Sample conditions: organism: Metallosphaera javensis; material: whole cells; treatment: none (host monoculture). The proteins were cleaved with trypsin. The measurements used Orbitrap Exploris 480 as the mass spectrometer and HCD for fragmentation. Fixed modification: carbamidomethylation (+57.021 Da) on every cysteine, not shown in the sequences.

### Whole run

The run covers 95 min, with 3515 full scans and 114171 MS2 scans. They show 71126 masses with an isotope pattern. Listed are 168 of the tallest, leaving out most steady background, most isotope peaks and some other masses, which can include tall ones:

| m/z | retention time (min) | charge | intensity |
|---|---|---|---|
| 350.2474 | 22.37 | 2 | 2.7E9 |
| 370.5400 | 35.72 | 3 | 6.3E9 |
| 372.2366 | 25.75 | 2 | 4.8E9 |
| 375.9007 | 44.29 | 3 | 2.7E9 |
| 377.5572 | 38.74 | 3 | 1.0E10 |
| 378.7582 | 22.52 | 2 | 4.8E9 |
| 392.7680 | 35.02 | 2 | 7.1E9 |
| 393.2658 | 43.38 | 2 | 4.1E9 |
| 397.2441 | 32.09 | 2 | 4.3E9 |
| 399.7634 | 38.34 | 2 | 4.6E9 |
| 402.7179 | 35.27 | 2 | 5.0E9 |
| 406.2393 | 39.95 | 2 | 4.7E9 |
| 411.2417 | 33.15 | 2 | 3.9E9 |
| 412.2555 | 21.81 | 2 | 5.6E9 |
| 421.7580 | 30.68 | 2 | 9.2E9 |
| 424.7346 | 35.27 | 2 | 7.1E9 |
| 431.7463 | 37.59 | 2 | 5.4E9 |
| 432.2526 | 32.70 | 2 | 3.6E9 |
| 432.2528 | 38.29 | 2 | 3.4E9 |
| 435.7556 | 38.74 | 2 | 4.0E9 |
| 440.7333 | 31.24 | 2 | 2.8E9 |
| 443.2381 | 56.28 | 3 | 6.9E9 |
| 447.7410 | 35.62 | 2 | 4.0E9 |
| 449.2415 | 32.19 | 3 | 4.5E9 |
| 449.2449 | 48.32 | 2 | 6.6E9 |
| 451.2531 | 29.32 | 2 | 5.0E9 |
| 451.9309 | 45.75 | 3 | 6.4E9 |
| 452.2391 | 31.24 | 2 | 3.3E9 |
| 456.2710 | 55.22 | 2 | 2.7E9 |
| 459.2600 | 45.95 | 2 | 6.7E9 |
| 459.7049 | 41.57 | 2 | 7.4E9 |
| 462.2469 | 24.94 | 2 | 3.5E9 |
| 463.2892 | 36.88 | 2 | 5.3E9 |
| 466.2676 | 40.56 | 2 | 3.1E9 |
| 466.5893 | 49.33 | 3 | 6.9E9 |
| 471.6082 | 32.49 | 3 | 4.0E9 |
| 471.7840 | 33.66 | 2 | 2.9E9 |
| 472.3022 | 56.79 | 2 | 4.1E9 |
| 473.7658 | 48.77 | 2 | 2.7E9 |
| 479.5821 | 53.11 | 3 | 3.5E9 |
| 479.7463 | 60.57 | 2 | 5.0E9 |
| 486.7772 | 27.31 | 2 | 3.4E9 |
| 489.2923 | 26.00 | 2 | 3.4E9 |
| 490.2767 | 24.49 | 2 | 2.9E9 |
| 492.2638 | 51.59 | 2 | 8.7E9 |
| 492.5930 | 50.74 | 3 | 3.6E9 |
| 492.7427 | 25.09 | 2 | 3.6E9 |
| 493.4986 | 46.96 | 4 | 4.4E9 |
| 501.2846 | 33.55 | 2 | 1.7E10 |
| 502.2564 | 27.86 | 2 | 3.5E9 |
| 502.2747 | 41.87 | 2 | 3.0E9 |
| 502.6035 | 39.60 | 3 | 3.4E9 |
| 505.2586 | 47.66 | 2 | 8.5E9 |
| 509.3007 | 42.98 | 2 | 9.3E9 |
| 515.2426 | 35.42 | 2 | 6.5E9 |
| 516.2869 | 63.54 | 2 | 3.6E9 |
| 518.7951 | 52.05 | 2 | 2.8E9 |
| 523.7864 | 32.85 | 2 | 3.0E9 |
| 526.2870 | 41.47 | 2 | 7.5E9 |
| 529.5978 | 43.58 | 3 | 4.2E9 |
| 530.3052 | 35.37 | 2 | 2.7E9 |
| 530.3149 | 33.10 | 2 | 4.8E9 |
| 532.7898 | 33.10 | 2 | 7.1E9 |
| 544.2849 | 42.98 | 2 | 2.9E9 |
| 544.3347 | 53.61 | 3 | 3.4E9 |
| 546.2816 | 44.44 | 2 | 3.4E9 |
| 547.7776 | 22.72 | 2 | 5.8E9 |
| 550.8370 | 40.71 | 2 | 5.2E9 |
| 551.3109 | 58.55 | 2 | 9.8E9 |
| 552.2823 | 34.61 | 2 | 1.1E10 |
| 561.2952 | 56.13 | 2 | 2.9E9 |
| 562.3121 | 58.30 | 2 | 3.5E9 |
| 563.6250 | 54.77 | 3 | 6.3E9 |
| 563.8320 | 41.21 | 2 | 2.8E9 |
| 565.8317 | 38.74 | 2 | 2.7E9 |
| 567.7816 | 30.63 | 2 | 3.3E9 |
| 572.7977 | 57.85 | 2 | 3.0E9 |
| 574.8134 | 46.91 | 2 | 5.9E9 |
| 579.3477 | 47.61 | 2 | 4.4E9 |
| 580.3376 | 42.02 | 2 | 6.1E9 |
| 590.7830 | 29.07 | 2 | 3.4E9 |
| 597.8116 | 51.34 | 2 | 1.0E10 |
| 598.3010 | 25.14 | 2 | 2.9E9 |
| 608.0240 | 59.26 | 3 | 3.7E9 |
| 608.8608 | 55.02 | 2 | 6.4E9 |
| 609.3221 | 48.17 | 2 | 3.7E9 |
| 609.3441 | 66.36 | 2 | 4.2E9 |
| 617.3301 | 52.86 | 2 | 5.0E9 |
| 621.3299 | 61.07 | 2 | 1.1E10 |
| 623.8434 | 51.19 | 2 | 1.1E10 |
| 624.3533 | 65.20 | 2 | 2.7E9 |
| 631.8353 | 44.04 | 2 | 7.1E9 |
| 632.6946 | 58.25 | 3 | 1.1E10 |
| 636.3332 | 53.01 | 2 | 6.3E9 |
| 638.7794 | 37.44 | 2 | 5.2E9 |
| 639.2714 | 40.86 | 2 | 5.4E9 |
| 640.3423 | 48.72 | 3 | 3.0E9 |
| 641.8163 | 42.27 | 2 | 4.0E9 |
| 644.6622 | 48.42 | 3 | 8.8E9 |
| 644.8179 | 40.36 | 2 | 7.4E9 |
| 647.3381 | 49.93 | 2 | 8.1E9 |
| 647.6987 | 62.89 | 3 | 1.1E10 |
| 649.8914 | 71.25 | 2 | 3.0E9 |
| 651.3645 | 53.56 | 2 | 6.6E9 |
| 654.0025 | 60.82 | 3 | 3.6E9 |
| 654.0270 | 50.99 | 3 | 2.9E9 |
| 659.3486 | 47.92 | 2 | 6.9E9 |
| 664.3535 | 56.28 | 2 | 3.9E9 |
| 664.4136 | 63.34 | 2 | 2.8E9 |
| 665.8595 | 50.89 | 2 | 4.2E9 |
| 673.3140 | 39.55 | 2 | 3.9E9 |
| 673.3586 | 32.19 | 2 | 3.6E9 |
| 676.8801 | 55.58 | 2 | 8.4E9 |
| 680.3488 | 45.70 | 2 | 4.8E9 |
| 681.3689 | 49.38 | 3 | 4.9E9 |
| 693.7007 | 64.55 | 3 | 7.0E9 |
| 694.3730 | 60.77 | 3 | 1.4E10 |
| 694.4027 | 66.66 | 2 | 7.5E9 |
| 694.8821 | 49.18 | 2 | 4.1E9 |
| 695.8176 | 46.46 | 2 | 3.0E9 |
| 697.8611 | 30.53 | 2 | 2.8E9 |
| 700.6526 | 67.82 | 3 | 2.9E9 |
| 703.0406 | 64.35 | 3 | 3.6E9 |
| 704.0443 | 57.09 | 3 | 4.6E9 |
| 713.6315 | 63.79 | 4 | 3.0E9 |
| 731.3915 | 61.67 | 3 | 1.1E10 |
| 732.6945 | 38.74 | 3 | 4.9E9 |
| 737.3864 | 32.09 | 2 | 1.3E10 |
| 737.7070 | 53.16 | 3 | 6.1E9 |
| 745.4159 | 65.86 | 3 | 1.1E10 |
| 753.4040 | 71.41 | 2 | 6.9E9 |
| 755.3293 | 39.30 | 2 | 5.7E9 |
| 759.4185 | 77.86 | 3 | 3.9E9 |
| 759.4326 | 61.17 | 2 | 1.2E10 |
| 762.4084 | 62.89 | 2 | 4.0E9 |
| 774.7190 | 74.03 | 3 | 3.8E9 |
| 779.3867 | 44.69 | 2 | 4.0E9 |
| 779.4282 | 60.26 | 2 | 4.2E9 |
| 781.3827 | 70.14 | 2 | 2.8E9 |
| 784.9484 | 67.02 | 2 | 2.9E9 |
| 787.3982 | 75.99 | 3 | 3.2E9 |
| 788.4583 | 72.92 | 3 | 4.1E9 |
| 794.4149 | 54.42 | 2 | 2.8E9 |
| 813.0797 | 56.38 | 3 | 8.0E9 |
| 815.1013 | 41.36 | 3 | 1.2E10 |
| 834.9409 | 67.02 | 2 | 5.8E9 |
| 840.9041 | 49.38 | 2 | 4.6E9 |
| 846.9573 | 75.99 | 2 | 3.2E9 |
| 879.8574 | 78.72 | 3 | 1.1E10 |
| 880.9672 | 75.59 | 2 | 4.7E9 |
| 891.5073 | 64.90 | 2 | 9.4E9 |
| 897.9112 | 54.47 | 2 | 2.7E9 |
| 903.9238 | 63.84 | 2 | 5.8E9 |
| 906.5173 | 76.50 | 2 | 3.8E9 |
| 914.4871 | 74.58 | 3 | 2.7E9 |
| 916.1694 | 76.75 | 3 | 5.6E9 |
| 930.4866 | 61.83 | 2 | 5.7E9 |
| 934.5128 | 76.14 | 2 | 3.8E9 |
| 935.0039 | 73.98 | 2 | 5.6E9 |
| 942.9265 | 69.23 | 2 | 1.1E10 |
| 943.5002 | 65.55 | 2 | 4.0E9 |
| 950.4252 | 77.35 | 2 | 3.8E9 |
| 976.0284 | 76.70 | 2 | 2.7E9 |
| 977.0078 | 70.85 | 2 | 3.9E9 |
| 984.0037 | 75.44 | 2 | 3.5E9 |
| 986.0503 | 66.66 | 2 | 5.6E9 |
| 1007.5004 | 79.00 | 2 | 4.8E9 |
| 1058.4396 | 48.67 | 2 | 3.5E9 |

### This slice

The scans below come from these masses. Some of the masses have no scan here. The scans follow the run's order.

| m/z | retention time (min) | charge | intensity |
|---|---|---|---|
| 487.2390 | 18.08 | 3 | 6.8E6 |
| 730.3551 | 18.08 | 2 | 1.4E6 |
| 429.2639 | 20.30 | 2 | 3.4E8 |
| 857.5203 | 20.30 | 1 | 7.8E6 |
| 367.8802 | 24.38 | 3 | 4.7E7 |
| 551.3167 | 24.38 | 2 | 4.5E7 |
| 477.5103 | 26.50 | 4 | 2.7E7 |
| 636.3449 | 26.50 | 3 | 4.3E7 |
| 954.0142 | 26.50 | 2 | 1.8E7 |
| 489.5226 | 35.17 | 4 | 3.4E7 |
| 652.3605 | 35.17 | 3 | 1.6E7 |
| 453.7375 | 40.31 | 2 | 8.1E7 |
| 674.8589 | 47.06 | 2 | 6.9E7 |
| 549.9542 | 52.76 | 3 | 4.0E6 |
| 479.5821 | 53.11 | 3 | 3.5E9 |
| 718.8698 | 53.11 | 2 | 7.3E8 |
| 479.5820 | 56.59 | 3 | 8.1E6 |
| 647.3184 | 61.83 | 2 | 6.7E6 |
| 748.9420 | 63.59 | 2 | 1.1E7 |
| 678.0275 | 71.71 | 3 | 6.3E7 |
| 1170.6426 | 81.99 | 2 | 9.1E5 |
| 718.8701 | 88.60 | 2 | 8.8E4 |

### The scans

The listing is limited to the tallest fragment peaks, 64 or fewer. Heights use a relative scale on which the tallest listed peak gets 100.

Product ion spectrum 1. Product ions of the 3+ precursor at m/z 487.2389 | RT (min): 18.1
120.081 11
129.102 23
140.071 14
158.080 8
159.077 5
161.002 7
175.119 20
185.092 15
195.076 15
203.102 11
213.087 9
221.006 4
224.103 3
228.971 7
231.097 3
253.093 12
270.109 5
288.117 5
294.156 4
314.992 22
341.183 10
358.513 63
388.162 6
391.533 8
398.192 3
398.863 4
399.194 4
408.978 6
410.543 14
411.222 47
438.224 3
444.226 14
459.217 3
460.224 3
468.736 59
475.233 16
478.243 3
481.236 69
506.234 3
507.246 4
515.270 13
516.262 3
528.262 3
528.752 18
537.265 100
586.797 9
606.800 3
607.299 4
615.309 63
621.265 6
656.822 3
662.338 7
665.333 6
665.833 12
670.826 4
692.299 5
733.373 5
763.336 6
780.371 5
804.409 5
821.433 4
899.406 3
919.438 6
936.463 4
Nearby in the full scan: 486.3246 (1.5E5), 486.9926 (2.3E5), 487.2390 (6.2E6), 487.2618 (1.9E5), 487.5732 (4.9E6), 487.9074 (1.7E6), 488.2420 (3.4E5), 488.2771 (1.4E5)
Assigned peaks:
y1 +R 175.12
y7 821.43
y7 2+ 411.22
y8 +D 936.46
y8 2+ 468.74
y9 2+ +H 537.27
y10 2+ +V 586.80
y10 3+ 391.53
y11 2+ +G 615.31
y11 3+ 410.54
y12 2+ +T 665.83
y12 3+ 444.23
b2 +ET 231.10
b3 +G 288.12
y4-NH3 515.27
y5-NH3 662.34
y6-NH3 733.37
y7-NH3 804.41
y8-NH3 919.44
y8-NH3 2+ 460.22
y9-H2O 2+ 528.26
y9-NH3 2+ 528.75
y11-NH3 2+ 606.80
y12-H2O 2+ 656.82
b2-H2O 213.09
b3-H2O 270.11
b5-H2O 506.23
b6-H2O 621.27
b7-H2O 692.30
b8-H2O 763.34
a2 203.10
prec-H2O 3+ 481.24
internal TG 159.08
internal HD 253.09
internal GVH 294.16
imm(F) 120.08
y11-NH3 2+ iso1 607.30
Likeliest peptide: ETGVHDAAFSNRR (99%)

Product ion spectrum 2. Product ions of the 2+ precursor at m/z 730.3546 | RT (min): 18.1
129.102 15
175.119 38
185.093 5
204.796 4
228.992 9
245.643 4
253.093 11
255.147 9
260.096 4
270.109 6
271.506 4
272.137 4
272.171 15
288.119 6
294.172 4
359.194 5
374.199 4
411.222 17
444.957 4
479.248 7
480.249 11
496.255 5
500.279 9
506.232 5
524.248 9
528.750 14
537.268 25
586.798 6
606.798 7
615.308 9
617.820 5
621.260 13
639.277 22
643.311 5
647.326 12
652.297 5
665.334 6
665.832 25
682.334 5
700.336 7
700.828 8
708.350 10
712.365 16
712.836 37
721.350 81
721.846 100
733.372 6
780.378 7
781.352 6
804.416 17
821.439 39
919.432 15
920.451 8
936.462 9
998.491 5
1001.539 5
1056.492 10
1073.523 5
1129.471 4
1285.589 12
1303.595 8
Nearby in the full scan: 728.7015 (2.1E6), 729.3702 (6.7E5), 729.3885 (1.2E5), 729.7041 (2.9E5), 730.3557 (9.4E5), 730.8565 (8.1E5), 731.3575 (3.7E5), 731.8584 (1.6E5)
Same neutral mass as scan 1, in a different charge state and at about the same time. The peaks in common include that scan's y1, y7, y7 2+, y8, y9 2+, y10 2+, y11 2+ and y12 2+.
Assigned peaks:
y1 +R 175.12
y7 821.44
y7 2+ 411.22
y8 +D 936.46
y9 +H 1073.52
y9 2+ 537.27
y10 2+ +V 586.80
y11 2+ +G 615.31
y12 2+ +T 665.83
b3 +ETG 288.12
b5 +VH 524.25
b6 +D 639.28
b8 +AA 781.35
b11 +FSN 1129.47
b12 +R 1285.59
b12 2+ 643.31
y6-NH3 733.37
y7-NH3 804.42
y8-NH3 919.43
y9-NH3 1056.49
y9-NH3 2+ 528.75
y11-NH3 2+ 606.80
b3-H2O 270.11
b5-H2O 506.23
b6-H2O 621.26
a5 496.26
prec-H2O 2+ 721.35
prec-NH3 2+ 721.85
internal HD 253.09
Likeliest peptide: ETGVHDAAFSNRR (99%)

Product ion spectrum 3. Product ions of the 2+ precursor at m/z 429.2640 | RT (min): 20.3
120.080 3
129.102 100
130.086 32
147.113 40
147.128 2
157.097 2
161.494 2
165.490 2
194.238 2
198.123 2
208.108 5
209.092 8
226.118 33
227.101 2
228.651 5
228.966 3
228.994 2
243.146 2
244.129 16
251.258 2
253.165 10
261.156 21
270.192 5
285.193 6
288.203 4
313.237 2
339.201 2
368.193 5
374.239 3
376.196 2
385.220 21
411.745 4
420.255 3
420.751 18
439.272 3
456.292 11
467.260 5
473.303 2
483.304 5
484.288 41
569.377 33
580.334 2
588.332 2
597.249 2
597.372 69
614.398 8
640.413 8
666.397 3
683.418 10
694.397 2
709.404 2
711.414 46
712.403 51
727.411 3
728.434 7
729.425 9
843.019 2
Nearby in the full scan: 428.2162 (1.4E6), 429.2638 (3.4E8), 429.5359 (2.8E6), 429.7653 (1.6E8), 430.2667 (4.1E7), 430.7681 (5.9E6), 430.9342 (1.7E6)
Assigned peaks:
y1 +K 147.11
y2 +N 261.16
y3 +L 374.24
y4 +V 473.30
y5 +D 588.33
b2 +LR 270.19
b3 +D 385.22
b4 +V 484.29
b5 +L 597.37
b6 +N 711.41
y1-H2O 129.10
y1-NH3 130.09
y2-H2O 243.15
y2-NH3 244.13
y6-NH3 727.41
b2-NH3 253.17
b3-NH3 368.19
b4-NH3 467.26
a4 456.29
a5 569.38
a6 683.42
prec-H2O 2+ 420.26
prec-NH3 2+ 420.75
Likeliest peptide: LRDVLNK (99%)

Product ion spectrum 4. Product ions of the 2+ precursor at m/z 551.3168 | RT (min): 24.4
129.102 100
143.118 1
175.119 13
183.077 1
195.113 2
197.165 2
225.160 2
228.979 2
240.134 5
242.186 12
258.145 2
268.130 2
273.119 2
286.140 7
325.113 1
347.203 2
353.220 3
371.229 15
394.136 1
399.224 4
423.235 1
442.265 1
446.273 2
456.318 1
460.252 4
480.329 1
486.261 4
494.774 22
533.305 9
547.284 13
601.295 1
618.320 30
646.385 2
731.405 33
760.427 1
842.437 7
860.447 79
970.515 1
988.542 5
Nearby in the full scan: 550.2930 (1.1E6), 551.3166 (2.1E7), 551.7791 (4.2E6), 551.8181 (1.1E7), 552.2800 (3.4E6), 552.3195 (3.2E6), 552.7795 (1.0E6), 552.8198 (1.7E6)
Assigned peaks: none
Likeliest peptide: not identified

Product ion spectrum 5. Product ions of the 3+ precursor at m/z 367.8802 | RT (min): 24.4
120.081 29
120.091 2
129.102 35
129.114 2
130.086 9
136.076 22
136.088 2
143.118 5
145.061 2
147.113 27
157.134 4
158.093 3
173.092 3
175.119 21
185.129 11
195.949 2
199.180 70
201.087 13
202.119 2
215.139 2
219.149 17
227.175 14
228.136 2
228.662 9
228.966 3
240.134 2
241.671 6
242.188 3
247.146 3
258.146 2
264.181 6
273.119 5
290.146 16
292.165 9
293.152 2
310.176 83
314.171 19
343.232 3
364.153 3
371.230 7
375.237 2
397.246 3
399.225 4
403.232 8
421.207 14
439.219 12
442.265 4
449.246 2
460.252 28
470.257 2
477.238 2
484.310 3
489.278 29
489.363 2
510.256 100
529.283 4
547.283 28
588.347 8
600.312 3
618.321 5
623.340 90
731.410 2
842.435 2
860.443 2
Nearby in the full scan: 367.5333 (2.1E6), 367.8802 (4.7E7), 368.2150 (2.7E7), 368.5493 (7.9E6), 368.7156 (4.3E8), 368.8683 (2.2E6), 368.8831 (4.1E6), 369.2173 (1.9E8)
Assigned peaks:
y1 +R 175.12
y2 +D 290.15
y3 +L 403.23
y3 2+ 202.12
y4 +G 460.25
y5 +S 547.28
y6 +A 618.32
y7 +I 731.41
y8 +E 860.44
b2 +VK(me) 242.19
b3 +E 371.23
b4 +I 484.31
y1-NH3 158.09
y2-NH3 273.12
y6-H2O 600.31
y8-H2O 842.44
a3 343.23
imm(R) 129.11
Likeliest peptide: VK(me)EIASGLDR (90%)

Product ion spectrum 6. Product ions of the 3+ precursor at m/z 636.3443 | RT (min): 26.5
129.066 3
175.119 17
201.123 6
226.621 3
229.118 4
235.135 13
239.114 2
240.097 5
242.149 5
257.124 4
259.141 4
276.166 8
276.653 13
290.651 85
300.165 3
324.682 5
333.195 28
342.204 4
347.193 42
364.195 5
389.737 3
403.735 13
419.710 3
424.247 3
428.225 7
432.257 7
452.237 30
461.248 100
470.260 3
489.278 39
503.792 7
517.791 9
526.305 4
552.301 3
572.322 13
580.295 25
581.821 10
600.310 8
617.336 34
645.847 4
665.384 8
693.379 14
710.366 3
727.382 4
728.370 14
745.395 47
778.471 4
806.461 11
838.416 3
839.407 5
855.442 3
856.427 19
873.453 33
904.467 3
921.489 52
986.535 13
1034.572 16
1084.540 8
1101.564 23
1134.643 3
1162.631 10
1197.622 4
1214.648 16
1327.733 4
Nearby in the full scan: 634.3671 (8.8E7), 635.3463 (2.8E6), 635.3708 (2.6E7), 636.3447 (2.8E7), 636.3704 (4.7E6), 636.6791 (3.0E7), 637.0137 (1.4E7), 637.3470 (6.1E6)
Assigned peaks:
y1 +R 175.12
y2 +T 276.17
y4 +GV 432.26
y5 +G 489.28
y6 +Q 617.34
y7 +Q 745.40
y8 +Q 873.45
y9 +I 986.54
y10 +D 1101.56
y11 +L 1214.65
y12 +I 1327.73
b4 452.24
b4 2+ 226.62
b5 +Q 580.30
b5 2+ 290.65
b6 +I 693.38
b6 2+ 347.19
b7 +L 806.46
b7 2+ 403.74
b8 +D 921.49
b8 2+ 461.25
b9 +I 1034.57
b9 2+ 517.79
b10 +Q 1162.63
b10 2+ 581.82
b11 2+ +Q 645.85
y2-NH3 259.14
y6-NH3 600.31
y6-H2O 2+ 300.17
y7-H2O 727.38
y7-NH3 728.37
y7-H2O 2+ 364.20
y8-H2O 855.44
y8-NH3 856.43
y8-H2O 2+ 428.23
y10-NH3 1084.54
y11-NH3 1197.62
b8-NH3 904.47
a5 552.30
a6 665.38
a7 778.47
a10 1134.64
internal VT 201.12
internal LD 229.12
internal QI 242.15
internal QQ 257.12
internal ILD 342.20
internal QILD 470.26
Likeliest peptide: RTGHQILDIQQQGGVTR (99%)

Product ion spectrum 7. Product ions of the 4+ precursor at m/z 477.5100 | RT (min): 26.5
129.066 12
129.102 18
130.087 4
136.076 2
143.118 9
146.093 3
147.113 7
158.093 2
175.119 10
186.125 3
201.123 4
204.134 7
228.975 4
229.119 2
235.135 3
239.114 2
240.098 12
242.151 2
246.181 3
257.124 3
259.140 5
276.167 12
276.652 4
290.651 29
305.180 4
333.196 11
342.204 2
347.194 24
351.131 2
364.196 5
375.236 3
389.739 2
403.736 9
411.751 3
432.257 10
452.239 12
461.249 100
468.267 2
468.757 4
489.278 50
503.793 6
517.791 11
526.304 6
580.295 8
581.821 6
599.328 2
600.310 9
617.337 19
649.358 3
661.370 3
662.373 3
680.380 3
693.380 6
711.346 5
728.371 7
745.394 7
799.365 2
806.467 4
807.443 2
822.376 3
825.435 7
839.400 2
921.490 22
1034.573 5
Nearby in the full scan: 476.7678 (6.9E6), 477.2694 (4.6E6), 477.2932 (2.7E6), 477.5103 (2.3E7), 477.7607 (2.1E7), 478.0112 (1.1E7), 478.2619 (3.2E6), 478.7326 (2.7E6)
The same neutral mass as scan 6, at another charge and at about the same time. The peaks in common include that scan's b9 2+, b10 2+, y1, y2, y4, y5, y6 and y7.
Assigned peaks:
y1 +R 175.12
y2 +T 276.17
y3 +V 375.24
y4 +G 432.26
y5 +G 489.28
y6 +Q 617.34
y7 +Q 745.39
y15 2+ 825.44
b3 2+ +RTG 158.09
b4 +H 452.24
b5 +Q 580.30
b5 2+ 290.65
b6 +I 693.38
b6 2+ 347.19
b7 +L 806.47
b7 2+ 403.74
b8 +D 921.49
b8 2+ 461.25
b9 +I 1034.57
b9 2+ 517.79
b10 2+ +Q 581.82
y2-NH3 259.14
y6-H2O 599.33
y6-NH3 600.31
y7-NH3 728.37
y7-H2O 2+ 364.20
internal VT 201.12
internal LD 229.12
internal QI 242.15
internal QQ 257.12
internal ILD 342.20
Likeliest peptide: RTGHQILDIQQQGGVTR (99%)

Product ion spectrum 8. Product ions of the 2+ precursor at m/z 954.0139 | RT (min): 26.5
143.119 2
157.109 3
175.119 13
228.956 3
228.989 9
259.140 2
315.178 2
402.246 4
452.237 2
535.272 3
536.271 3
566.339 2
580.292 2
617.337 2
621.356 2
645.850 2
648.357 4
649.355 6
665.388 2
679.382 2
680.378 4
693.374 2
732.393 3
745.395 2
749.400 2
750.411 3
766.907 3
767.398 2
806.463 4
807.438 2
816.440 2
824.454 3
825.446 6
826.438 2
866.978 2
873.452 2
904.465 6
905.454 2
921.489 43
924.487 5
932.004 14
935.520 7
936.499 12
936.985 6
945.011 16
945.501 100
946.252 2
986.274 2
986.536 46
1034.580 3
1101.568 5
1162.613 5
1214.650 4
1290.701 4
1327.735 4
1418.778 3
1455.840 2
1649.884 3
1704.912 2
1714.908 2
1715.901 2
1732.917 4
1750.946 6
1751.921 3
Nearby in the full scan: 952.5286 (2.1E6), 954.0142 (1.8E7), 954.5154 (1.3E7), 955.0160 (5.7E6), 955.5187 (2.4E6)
The same neutral mass as scan 6, in a different charge state and at about the same time. Recurring here: scan 6's y1, y6, y7, y8, y9, y10, y11 and y12.
Assigned peaks:
y1 +R 175.12
y6 617.34
y7 +Q 745.40
y8 +Q 873.45
y9 +I 986.54
y10 +D 1101.57
y11 +L 1214.65
y12 +I 1327.74
y15 +GHQ 1649.88
y15 2+ 825.45
y16 +T 1750.95
b3 +RTG 315.18
b4 +H 452.24
b5 +Q 580.29
b6 +I 693.37
b7 +L 806.46
b8 +D 921.49
b9 +I 1034.58
b11 +QQ 1290.70
b11 2+ 645.85
b14 2+ +QGG 766.91
b15 2+ +V 816.44
b16 +T 1732.92
y1-H2O 157.11
y2-NH3 259.14
b8-NH3 904.47
b15-H2O 2+ 807.44
b16-H2O 1714.91
b16-NH3 1715.90
a6 665.39
a16 1704.91
prec-H2O 2+ 945.01
prec-NH3 2+ 945.50
Likeliest peptide: RTGHQILDIQQQGGVTR (99%)

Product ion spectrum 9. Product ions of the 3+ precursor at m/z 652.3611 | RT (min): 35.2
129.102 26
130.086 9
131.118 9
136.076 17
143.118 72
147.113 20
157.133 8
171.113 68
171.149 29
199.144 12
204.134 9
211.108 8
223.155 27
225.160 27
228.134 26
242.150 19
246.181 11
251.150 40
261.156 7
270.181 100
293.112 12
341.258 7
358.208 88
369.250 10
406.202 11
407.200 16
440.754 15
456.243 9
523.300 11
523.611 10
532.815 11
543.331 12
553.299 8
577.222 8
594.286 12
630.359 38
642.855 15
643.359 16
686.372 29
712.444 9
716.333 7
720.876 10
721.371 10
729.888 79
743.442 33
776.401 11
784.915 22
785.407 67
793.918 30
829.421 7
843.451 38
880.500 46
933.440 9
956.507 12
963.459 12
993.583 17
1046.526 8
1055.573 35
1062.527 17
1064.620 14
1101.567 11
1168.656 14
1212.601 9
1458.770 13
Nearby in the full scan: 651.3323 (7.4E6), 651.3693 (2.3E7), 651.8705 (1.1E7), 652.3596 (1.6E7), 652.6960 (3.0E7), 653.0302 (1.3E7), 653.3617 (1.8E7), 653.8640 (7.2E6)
Assigned peaks:
y1 +K 147.11
y2 +G 204.13
y3 +G 261.16
y4 +P 358.21
y7 +SGK 630.36
y8 +L 743.44
y9 +H 880.50
y9 2+ 440.75
y10 +L 993.58
y11 +A 1064.62
y11 2+ 532.82
y13 2+ +GY 642.86
y14 2+ +S 686.37
y15 +S 1458.77
y15 2+ 729.89
y16 2+ +Q 793.92
y17 2+ +V 843.45
b2 +GL 171.11
b3 +V 270.18
b4 +V 369.25
y1-H2O 129.10
y1-NH3 130.09
y15-NH3 2+ 721.37
y16-H2O 2+ 784.92
y16-NH3 2+ 785.41
a2 143.12
internal VV-CO 171.15
internal VV 199.14
internal LH-CO 223.16
internal VQ 228.13
internal LH 251.15
imm(Y) 136.08
y13 2+ iso1 643.36
Likeliest peptide: GLVVQSSGYALHLSGKPGGK (99%)

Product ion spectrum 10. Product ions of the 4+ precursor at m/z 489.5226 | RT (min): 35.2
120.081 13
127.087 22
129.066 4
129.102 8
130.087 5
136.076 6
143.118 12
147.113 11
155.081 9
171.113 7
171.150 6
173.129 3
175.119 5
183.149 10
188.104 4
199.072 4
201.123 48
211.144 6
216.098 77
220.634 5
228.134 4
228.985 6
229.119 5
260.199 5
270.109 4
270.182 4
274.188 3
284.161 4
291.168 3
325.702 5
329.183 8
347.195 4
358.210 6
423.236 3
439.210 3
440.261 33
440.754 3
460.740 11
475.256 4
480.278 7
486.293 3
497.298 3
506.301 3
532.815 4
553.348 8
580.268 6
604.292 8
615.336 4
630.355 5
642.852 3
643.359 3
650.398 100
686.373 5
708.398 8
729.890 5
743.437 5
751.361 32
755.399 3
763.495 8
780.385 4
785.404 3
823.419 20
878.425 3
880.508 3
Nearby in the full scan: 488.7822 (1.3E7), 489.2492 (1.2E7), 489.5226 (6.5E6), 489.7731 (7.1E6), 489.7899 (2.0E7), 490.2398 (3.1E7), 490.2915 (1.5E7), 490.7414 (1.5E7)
The same neutral mass as scan 9, at another charge and at about the same time. Recurring here: that scan's y7, y8, y9, y9 2+, y11 2+, y13 2+, y14 2+ and y15 2+.
Assigned peaks:
y1 +K 147.11
y4 +PGG 358.21
y7 +SGK 630.36
y8 +L 743.44
y9 +H 880.51
y9 2+ 440.75
y10 2+ +L 497.30
y11 2+ +A 532.82
y13 2+ +GY 642.85
y14 2+ +S 686.37
y15 2+ +S 729.89
b2 +GL 171.11
b3 +V 270.18
y1-H2O 129.10
y1-NH3 130.09
y16-NH3 2+ 785.40
b5-NH3 480.28
a2 143.12
imm(Y) 136.08
y13 2+ iso1 643.36
Likeliest peptide: GLVVQSSGYALHLSGKPGGK (99%)
Likely interfering peptide: TNLPIPPAR/2 at m/z 489.79, with y1 175.12, b2 216.10, b3 329.18, y4 440.26, y5 553.35, y6 650.40

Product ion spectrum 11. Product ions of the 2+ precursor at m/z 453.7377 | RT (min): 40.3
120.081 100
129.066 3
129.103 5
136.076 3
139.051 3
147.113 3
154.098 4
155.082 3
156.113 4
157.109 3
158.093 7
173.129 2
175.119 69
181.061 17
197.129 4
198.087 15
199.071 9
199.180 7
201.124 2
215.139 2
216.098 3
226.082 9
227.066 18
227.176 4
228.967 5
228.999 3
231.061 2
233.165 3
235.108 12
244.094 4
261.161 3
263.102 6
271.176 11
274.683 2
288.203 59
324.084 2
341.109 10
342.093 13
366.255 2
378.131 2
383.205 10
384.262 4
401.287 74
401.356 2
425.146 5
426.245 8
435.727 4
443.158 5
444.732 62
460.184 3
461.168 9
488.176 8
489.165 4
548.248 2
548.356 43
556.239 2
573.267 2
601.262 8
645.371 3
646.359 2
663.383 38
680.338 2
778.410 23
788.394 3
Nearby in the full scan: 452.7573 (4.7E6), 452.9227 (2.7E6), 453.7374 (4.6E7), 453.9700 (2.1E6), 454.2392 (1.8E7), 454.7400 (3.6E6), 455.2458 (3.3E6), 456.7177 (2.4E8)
Assigned peaks:
y1 +R 175.12
y2 +I 288.20
y3 +L 401.29
y4 +F 548.36
y4 2+ 274.68
y5 +D 663.38
y6 +D 778.41
b2 +QD 244.09
y1-H2O 157.11
y1-NH3 158.09
y2-NH3 271.18
y3-NH3 384.26
y5-H2O 645.37
y5-NH3 646.36
b2-H2O 226.08
b2-NH3 227.07
b3-H2O 341.11
b3-NH3 342.09
b4-H2O 488.18
b4-NH3 489.17
b5-H2O 601.26
a2 216.10
prec-H2O 2+ 444.73
internal LI-CO 199.18
internal LI 227.18
internal DD 231.06
internal FL-CO 233.17
internal DF-CO 235.11
internal FL 261.16
internal DF 263.10
internal DDF 378.13
imm(F) 120.08
Likeliest peptide: QDDFLIR (99%)

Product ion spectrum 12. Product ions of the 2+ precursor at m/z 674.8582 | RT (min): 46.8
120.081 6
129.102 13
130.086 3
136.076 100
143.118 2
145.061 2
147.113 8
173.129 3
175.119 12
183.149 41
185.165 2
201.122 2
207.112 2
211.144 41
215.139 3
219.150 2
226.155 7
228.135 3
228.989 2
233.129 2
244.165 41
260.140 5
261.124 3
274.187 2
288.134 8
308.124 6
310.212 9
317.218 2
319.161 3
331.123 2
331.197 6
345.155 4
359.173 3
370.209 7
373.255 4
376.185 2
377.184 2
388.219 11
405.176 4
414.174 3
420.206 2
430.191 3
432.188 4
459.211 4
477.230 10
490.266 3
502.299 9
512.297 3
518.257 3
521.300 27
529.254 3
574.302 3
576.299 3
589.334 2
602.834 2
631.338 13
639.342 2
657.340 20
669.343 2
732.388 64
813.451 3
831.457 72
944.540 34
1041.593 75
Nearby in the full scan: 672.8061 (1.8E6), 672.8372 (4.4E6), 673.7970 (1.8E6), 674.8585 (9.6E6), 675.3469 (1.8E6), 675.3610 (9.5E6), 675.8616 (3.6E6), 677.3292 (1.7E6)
Assigned peaks:
y1 +R 175.12
y2 +V 274.19
y3 +V 373.26
y4 +E 502.30
y5 +E 631.34
y6 +T 732.39
y7 +V 831.46
y8 +L 944.54
y9 +P 1041.59
y9 2+ 521.30
y10 2+ +Y 602.83
b2 +SG 145.06
b3 +Y 308.12
b4 +P 405.18
b5 +L 518.26
y7-H2O 813.45
y9-H2O 2+ 512.30
a4 377.18
a5 490.27
internal VT-CO 173.13
internal PL-CO 183.15
internal VT 201.12
internal PL 211.14
internal YP-CO 233.13
internal YP 261.12
internal PLV 310.21
internal VTEE 459.21
internal PLVTEE 669.34
imm(Y) 136.08
Likeliest peptide: SGYPLVTEEVVR (99%)

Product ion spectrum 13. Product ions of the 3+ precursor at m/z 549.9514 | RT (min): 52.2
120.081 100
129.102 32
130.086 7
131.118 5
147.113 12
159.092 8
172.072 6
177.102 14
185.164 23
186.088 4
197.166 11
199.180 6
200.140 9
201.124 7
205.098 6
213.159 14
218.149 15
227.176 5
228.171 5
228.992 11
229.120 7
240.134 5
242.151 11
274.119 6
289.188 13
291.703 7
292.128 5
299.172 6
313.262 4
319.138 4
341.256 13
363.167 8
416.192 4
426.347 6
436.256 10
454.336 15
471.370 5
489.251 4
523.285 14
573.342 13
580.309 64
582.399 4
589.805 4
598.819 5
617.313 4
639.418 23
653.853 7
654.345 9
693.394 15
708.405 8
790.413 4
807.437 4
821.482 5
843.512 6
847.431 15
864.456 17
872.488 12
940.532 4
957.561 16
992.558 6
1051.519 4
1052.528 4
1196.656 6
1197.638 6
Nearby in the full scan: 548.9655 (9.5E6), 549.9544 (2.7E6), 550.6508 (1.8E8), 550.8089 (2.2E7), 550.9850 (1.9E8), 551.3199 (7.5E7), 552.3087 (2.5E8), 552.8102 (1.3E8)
Assigned peaks: none
Likeliest peptide: unidentified

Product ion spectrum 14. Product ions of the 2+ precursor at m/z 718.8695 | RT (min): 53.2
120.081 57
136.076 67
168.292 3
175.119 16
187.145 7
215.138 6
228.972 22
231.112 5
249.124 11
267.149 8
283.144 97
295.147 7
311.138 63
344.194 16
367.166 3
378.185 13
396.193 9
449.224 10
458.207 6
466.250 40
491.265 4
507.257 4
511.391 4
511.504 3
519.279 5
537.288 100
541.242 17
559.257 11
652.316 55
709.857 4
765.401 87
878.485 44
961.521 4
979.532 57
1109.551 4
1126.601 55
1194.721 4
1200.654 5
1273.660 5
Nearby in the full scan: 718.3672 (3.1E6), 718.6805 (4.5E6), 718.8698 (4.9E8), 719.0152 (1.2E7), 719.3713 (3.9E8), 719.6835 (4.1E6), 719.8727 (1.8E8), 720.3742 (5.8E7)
Assigned peaks:
y1 +R 175.12
y4 +PGH 466.25
y5 +A 537.29
y6 +D 652.32
y7 +I 765.40
y8 +I 878.49
y9 +T 979.53
y10 +F 1126.60
y11 +F 1273.66
b2 +YF 311.14
b3 +F 458.21
b4 +T 559.26
y4-NH3 449.22
y9-H2O 961.52
b4-H2O 541.24
a2 283.14
internal TI-CO 187.15
internal TI 215.14
internal FT-H2O 231.11
internal FT 249.12
internal FF-CO 267.15
internal FF 295.15
internal FFT 396.19
imm(F) 120.08
imm(Y) 136.08
Likeliest peptide: YFFTIIDAPGHR (99%)

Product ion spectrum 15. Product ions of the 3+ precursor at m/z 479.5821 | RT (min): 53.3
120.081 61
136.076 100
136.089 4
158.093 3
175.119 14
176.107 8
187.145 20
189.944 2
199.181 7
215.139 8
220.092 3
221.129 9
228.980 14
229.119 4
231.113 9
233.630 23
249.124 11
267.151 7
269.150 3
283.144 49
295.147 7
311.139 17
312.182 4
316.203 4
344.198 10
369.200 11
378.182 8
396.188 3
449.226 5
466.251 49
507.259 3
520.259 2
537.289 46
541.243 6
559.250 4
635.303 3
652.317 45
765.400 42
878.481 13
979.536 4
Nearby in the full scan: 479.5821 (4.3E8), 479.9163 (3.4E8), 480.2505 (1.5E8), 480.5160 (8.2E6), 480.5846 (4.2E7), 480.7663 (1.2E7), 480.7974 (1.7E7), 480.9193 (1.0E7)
Same neutral mass as scan 14, at another charge and at about the same time. The peaks in common include that scan's b4, y1, y4, y5, y6, y7, y8 and y9.
Assigned peaks:
y1 +R 175.12
y3 +GH 369.20
y4 +P 466.25
y4 2+ 233.63
y5 +A 537.29
y5 2+ 269.15
y6 +D 652.32
y7 +I 765.40
y8 +I 878.48
y9 +T 979.54
b2 +YF 311.14
b4 +FT 559.25
y1-NH3 158.09
y4-NH3 449.23
y5-NH3 520.26
b4-H2O 541.24
a2 283.14
internal TI-CO 187.15
internal TI 215.14
internal FT-CO 221.13
internal ID 229.12
internal FT-H2O 231.11
internal FT 249.12
internal FF-CO 267.15
internal FF 295.15
imm(F) 120.08
imm(Y) 136.08
Likeliest peptide: YFFTIIDAPGHR (99%)

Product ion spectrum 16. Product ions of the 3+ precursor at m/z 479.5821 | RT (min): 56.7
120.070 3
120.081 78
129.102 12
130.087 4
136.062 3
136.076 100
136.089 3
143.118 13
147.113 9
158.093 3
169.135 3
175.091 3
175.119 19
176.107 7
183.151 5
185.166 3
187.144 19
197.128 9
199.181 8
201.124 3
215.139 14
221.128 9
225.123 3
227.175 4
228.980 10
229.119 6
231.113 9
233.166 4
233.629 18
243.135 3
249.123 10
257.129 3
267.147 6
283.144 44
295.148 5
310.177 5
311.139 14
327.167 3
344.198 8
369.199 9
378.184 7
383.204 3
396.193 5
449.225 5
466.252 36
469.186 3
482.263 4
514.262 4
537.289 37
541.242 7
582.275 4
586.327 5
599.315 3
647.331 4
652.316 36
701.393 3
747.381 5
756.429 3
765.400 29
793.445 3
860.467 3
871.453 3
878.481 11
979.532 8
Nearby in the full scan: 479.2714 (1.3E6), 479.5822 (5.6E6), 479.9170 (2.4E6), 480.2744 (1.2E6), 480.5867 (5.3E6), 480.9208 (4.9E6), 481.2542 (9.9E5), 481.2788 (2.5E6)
The same precursor as scan 15, but 3 min later. The peaks in common include scan 15's y3, y4, y4 2+, y5, y6, y7, y8 and y9.
Assigned peaks:
y1 +R 175.12
y3 +GH 369.20
y4 +P 466.25
y4 2+ 233.63
y5 +A 537.29
y6 +D 652.32
y7 +I 765.40
y7 2+ 383.20
y8 +I 878.48
y9 +T 979.53
b2 +YF 311.14
y1-NH3 158.09
y2-NH3 295.15
y4-NH3 449.23
y8-H2O 860.47
b4-H2O 541.24
a2 283.14
internal TI-CO 187.14
internal TI-H2O 197.13
internal II-CO 199.18
internal ID-CO 201.12
internal TI 215.14
internal FT-CO 221.13
internal II 227.18
internal ID 229.12
internal FT-H2O 231.11
internal FT 249.12
internal FFT-H2O 378.18
internal FFT 396.19
imm(F) 120.08
imm(Y) 136.08
Likeliest peptide: YFFTIIDAPGHR (99%)

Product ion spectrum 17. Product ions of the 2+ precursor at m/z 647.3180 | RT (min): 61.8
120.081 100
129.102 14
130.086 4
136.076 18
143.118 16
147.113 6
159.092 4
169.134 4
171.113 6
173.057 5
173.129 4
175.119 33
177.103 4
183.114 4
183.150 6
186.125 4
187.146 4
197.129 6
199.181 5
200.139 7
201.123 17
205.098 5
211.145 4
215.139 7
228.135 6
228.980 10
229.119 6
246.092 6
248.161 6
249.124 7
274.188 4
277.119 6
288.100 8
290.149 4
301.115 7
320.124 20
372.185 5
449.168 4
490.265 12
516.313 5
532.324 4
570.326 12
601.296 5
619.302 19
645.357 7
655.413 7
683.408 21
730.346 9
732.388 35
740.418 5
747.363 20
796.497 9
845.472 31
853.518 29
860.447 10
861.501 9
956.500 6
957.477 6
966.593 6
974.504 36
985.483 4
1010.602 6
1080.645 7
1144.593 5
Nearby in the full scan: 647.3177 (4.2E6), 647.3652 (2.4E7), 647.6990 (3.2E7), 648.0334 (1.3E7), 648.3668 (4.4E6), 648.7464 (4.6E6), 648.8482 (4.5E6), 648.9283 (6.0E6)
Assigned peaks:
y1 +R 175.12
y2 +V 274.19
y4 +EL 516.31
y5 +E 645.36
y6 +S 732.39
y7 +L 845.47
b2 +DG 173.06
b3 +F 320.12
b4 +E 449.17
y8-H2O 956.50
internal LS-CO 173.13
internal GF-CO 177.10
internal LS-H2O 183.11
internal LS 201.12
internal GF 205.10
internal FE-CO 249.12
internal FE 277.12
imm(F) 120.08
Likeliest peptide: DGFELSEELVR (99%)

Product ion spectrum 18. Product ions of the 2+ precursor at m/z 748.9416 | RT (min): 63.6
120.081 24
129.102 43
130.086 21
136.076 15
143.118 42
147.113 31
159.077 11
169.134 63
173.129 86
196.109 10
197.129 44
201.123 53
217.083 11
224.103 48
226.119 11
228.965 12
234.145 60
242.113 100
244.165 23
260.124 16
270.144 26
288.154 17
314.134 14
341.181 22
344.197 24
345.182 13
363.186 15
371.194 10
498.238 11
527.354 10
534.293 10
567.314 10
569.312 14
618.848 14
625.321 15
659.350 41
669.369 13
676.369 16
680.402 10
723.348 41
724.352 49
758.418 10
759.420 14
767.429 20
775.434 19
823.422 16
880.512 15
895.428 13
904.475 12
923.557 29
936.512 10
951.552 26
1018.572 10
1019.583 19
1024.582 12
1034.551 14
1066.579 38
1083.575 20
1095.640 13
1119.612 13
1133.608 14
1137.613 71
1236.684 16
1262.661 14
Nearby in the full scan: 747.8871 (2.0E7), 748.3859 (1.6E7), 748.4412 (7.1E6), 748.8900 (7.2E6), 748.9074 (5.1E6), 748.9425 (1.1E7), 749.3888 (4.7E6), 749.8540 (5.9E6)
Assigned peaks:
y1 +K 147.11
y2 +P 244.17
y5 +GIL 527.35
y9 923.56
y11 +AT 1095.64
b2 +TV 201.12
b3 +S 288.15
y1-H2O 129.10
y1-NH3 130.09
b3-H2O 270.14
a2 173.13
Likeliest peptide: TVSIATPIADGILPK via the M+1 peak (99%)

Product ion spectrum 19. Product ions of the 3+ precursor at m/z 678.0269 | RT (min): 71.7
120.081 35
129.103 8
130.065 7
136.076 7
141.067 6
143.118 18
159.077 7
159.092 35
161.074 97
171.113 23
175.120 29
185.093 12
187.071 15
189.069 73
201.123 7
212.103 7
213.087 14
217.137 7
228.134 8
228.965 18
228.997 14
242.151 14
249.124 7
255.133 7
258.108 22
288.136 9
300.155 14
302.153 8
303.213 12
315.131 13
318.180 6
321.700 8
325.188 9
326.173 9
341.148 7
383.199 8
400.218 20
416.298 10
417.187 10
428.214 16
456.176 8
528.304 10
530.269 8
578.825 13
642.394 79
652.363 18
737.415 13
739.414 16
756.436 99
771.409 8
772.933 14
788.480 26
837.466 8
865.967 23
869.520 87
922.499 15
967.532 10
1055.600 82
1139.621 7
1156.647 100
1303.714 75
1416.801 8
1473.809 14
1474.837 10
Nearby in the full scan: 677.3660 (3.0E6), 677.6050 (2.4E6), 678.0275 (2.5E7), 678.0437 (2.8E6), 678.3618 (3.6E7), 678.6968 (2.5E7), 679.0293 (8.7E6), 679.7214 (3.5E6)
Assigned peaks: none
Likeliest peptide: unknown

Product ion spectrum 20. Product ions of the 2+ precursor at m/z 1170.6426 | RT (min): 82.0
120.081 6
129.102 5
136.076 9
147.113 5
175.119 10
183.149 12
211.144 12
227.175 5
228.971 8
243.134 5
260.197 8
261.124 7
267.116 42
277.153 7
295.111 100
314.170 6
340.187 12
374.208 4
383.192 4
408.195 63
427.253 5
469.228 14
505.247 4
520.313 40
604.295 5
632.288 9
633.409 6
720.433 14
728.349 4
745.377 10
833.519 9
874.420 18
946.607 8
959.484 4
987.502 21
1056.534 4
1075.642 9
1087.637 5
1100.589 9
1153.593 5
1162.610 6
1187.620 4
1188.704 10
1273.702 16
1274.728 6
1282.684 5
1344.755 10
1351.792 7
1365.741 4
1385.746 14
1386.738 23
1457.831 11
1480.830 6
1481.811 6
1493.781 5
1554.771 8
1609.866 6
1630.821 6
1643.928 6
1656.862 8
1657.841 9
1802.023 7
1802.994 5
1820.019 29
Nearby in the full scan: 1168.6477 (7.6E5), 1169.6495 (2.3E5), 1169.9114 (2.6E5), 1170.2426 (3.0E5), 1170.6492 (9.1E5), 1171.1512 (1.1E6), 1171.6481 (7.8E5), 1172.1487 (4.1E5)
Assigned peaks:
y1 +K 147.11
y2 +L 260.20
y4 +PY 520.31
y5 +L 633.41
y6 +S 720.43
y7 +I 833.52
y8 +L 946.61
y9 +E 1075.64
y10 +L 1188.70
y11 +Y 1351.79
y12 +E 1480.83
y13 +E 1609.87
y15 +PL 1820.02
b2 +MY 295.11
b3 +L 408.20
y1-H2O 129.10
y15-H2O 1802.02
b15-H2O 1802.99
a2 267.12
internal LP-CO 183.15
internal LP 211.14
internal LL 227.18
internal LE 243.13
internal PY 261.12
internal YL 277.15
internal PLE 340.19
internal LPY 374.21
internal PLEE 469.23
internal PLEEY 632.29
internal PLEEYL 745.38
imm(Y) 136.08
Likeliest peptide: MYLLPLEEYLELISLPYLK (99%)

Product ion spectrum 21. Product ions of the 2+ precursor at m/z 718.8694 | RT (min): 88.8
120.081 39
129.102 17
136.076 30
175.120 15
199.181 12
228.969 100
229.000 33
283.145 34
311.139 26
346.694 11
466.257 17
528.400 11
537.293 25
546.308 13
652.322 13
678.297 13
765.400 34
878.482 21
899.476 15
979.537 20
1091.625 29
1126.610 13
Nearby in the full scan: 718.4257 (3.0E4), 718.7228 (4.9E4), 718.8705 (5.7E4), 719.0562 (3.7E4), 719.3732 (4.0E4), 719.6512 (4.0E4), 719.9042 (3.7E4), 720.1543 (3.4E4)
Same precursor as scan 14, but 36 min later. The peaks in common include scan 14's y1, y4, y5, y6, y7, y8, y9 and y10.
Assigned peaks:
y1 +R 175.12
y4 +PGH 466.26
y5 +A 537.29
y6 +D 652.32
y7 +I 765.40
y8 +I 878.48
y9 +T 979.54
y10 +F 1126.61
b2 +YF 311.14
a2 283.15
imm(F) 120.08
imm(Y) 136.08
Likeliest peptide: YFFTIIDAPGHR (99%)

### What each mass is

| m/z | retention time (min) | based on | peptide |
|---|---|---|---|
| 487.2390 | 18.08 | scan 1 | ETGVHDAAFSNRR |
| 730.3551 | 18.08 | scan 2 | ETGVHDAAFSNRR |
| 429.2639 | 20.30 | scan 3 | LRDVLNK |
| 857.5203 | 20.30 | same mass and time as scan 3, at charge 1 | LRDVLNK |
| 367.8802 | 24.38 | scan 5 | VK(me)EIASGLDR |
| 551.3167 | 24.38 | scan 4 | unassigned |
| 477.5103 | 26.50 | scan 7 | RTGHQILDIQQQGGVTR |
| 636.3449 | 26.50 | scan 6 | RTGHQILDIQQQGGVTR |
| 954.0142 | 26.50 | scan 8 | RTGHQILDIQQQGGVTR |
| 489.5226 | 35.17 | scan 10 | GLVVQSSGYALHLSGKPGGK |
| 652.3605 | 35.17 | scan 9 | GLVVQSSGYALHLSGKPGGK |
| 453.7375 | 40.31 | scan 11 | QDDFLIR |
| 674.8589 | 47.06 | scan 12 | SGYPLVTEEVVR |
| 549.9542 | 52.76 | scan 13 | unassigned |
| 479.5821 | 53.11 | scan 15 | YFFTIIDAPGHR |
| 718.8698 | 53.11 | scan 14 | YFFTIIDAPGHR |
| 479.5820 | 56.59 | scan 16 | YFFTIIDAPGHR |
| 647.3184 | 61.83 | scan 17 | DGFELSEELVR |
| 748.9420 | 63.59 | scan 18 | TVSIATPIADGILPK via the M+1 peak |
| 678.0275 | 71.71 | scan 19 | unassigned |
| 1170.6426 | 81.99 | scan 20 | MYLLPLEEYLELISLPYLK |
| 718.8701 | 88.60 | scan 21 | YFFTIIDAPGHR |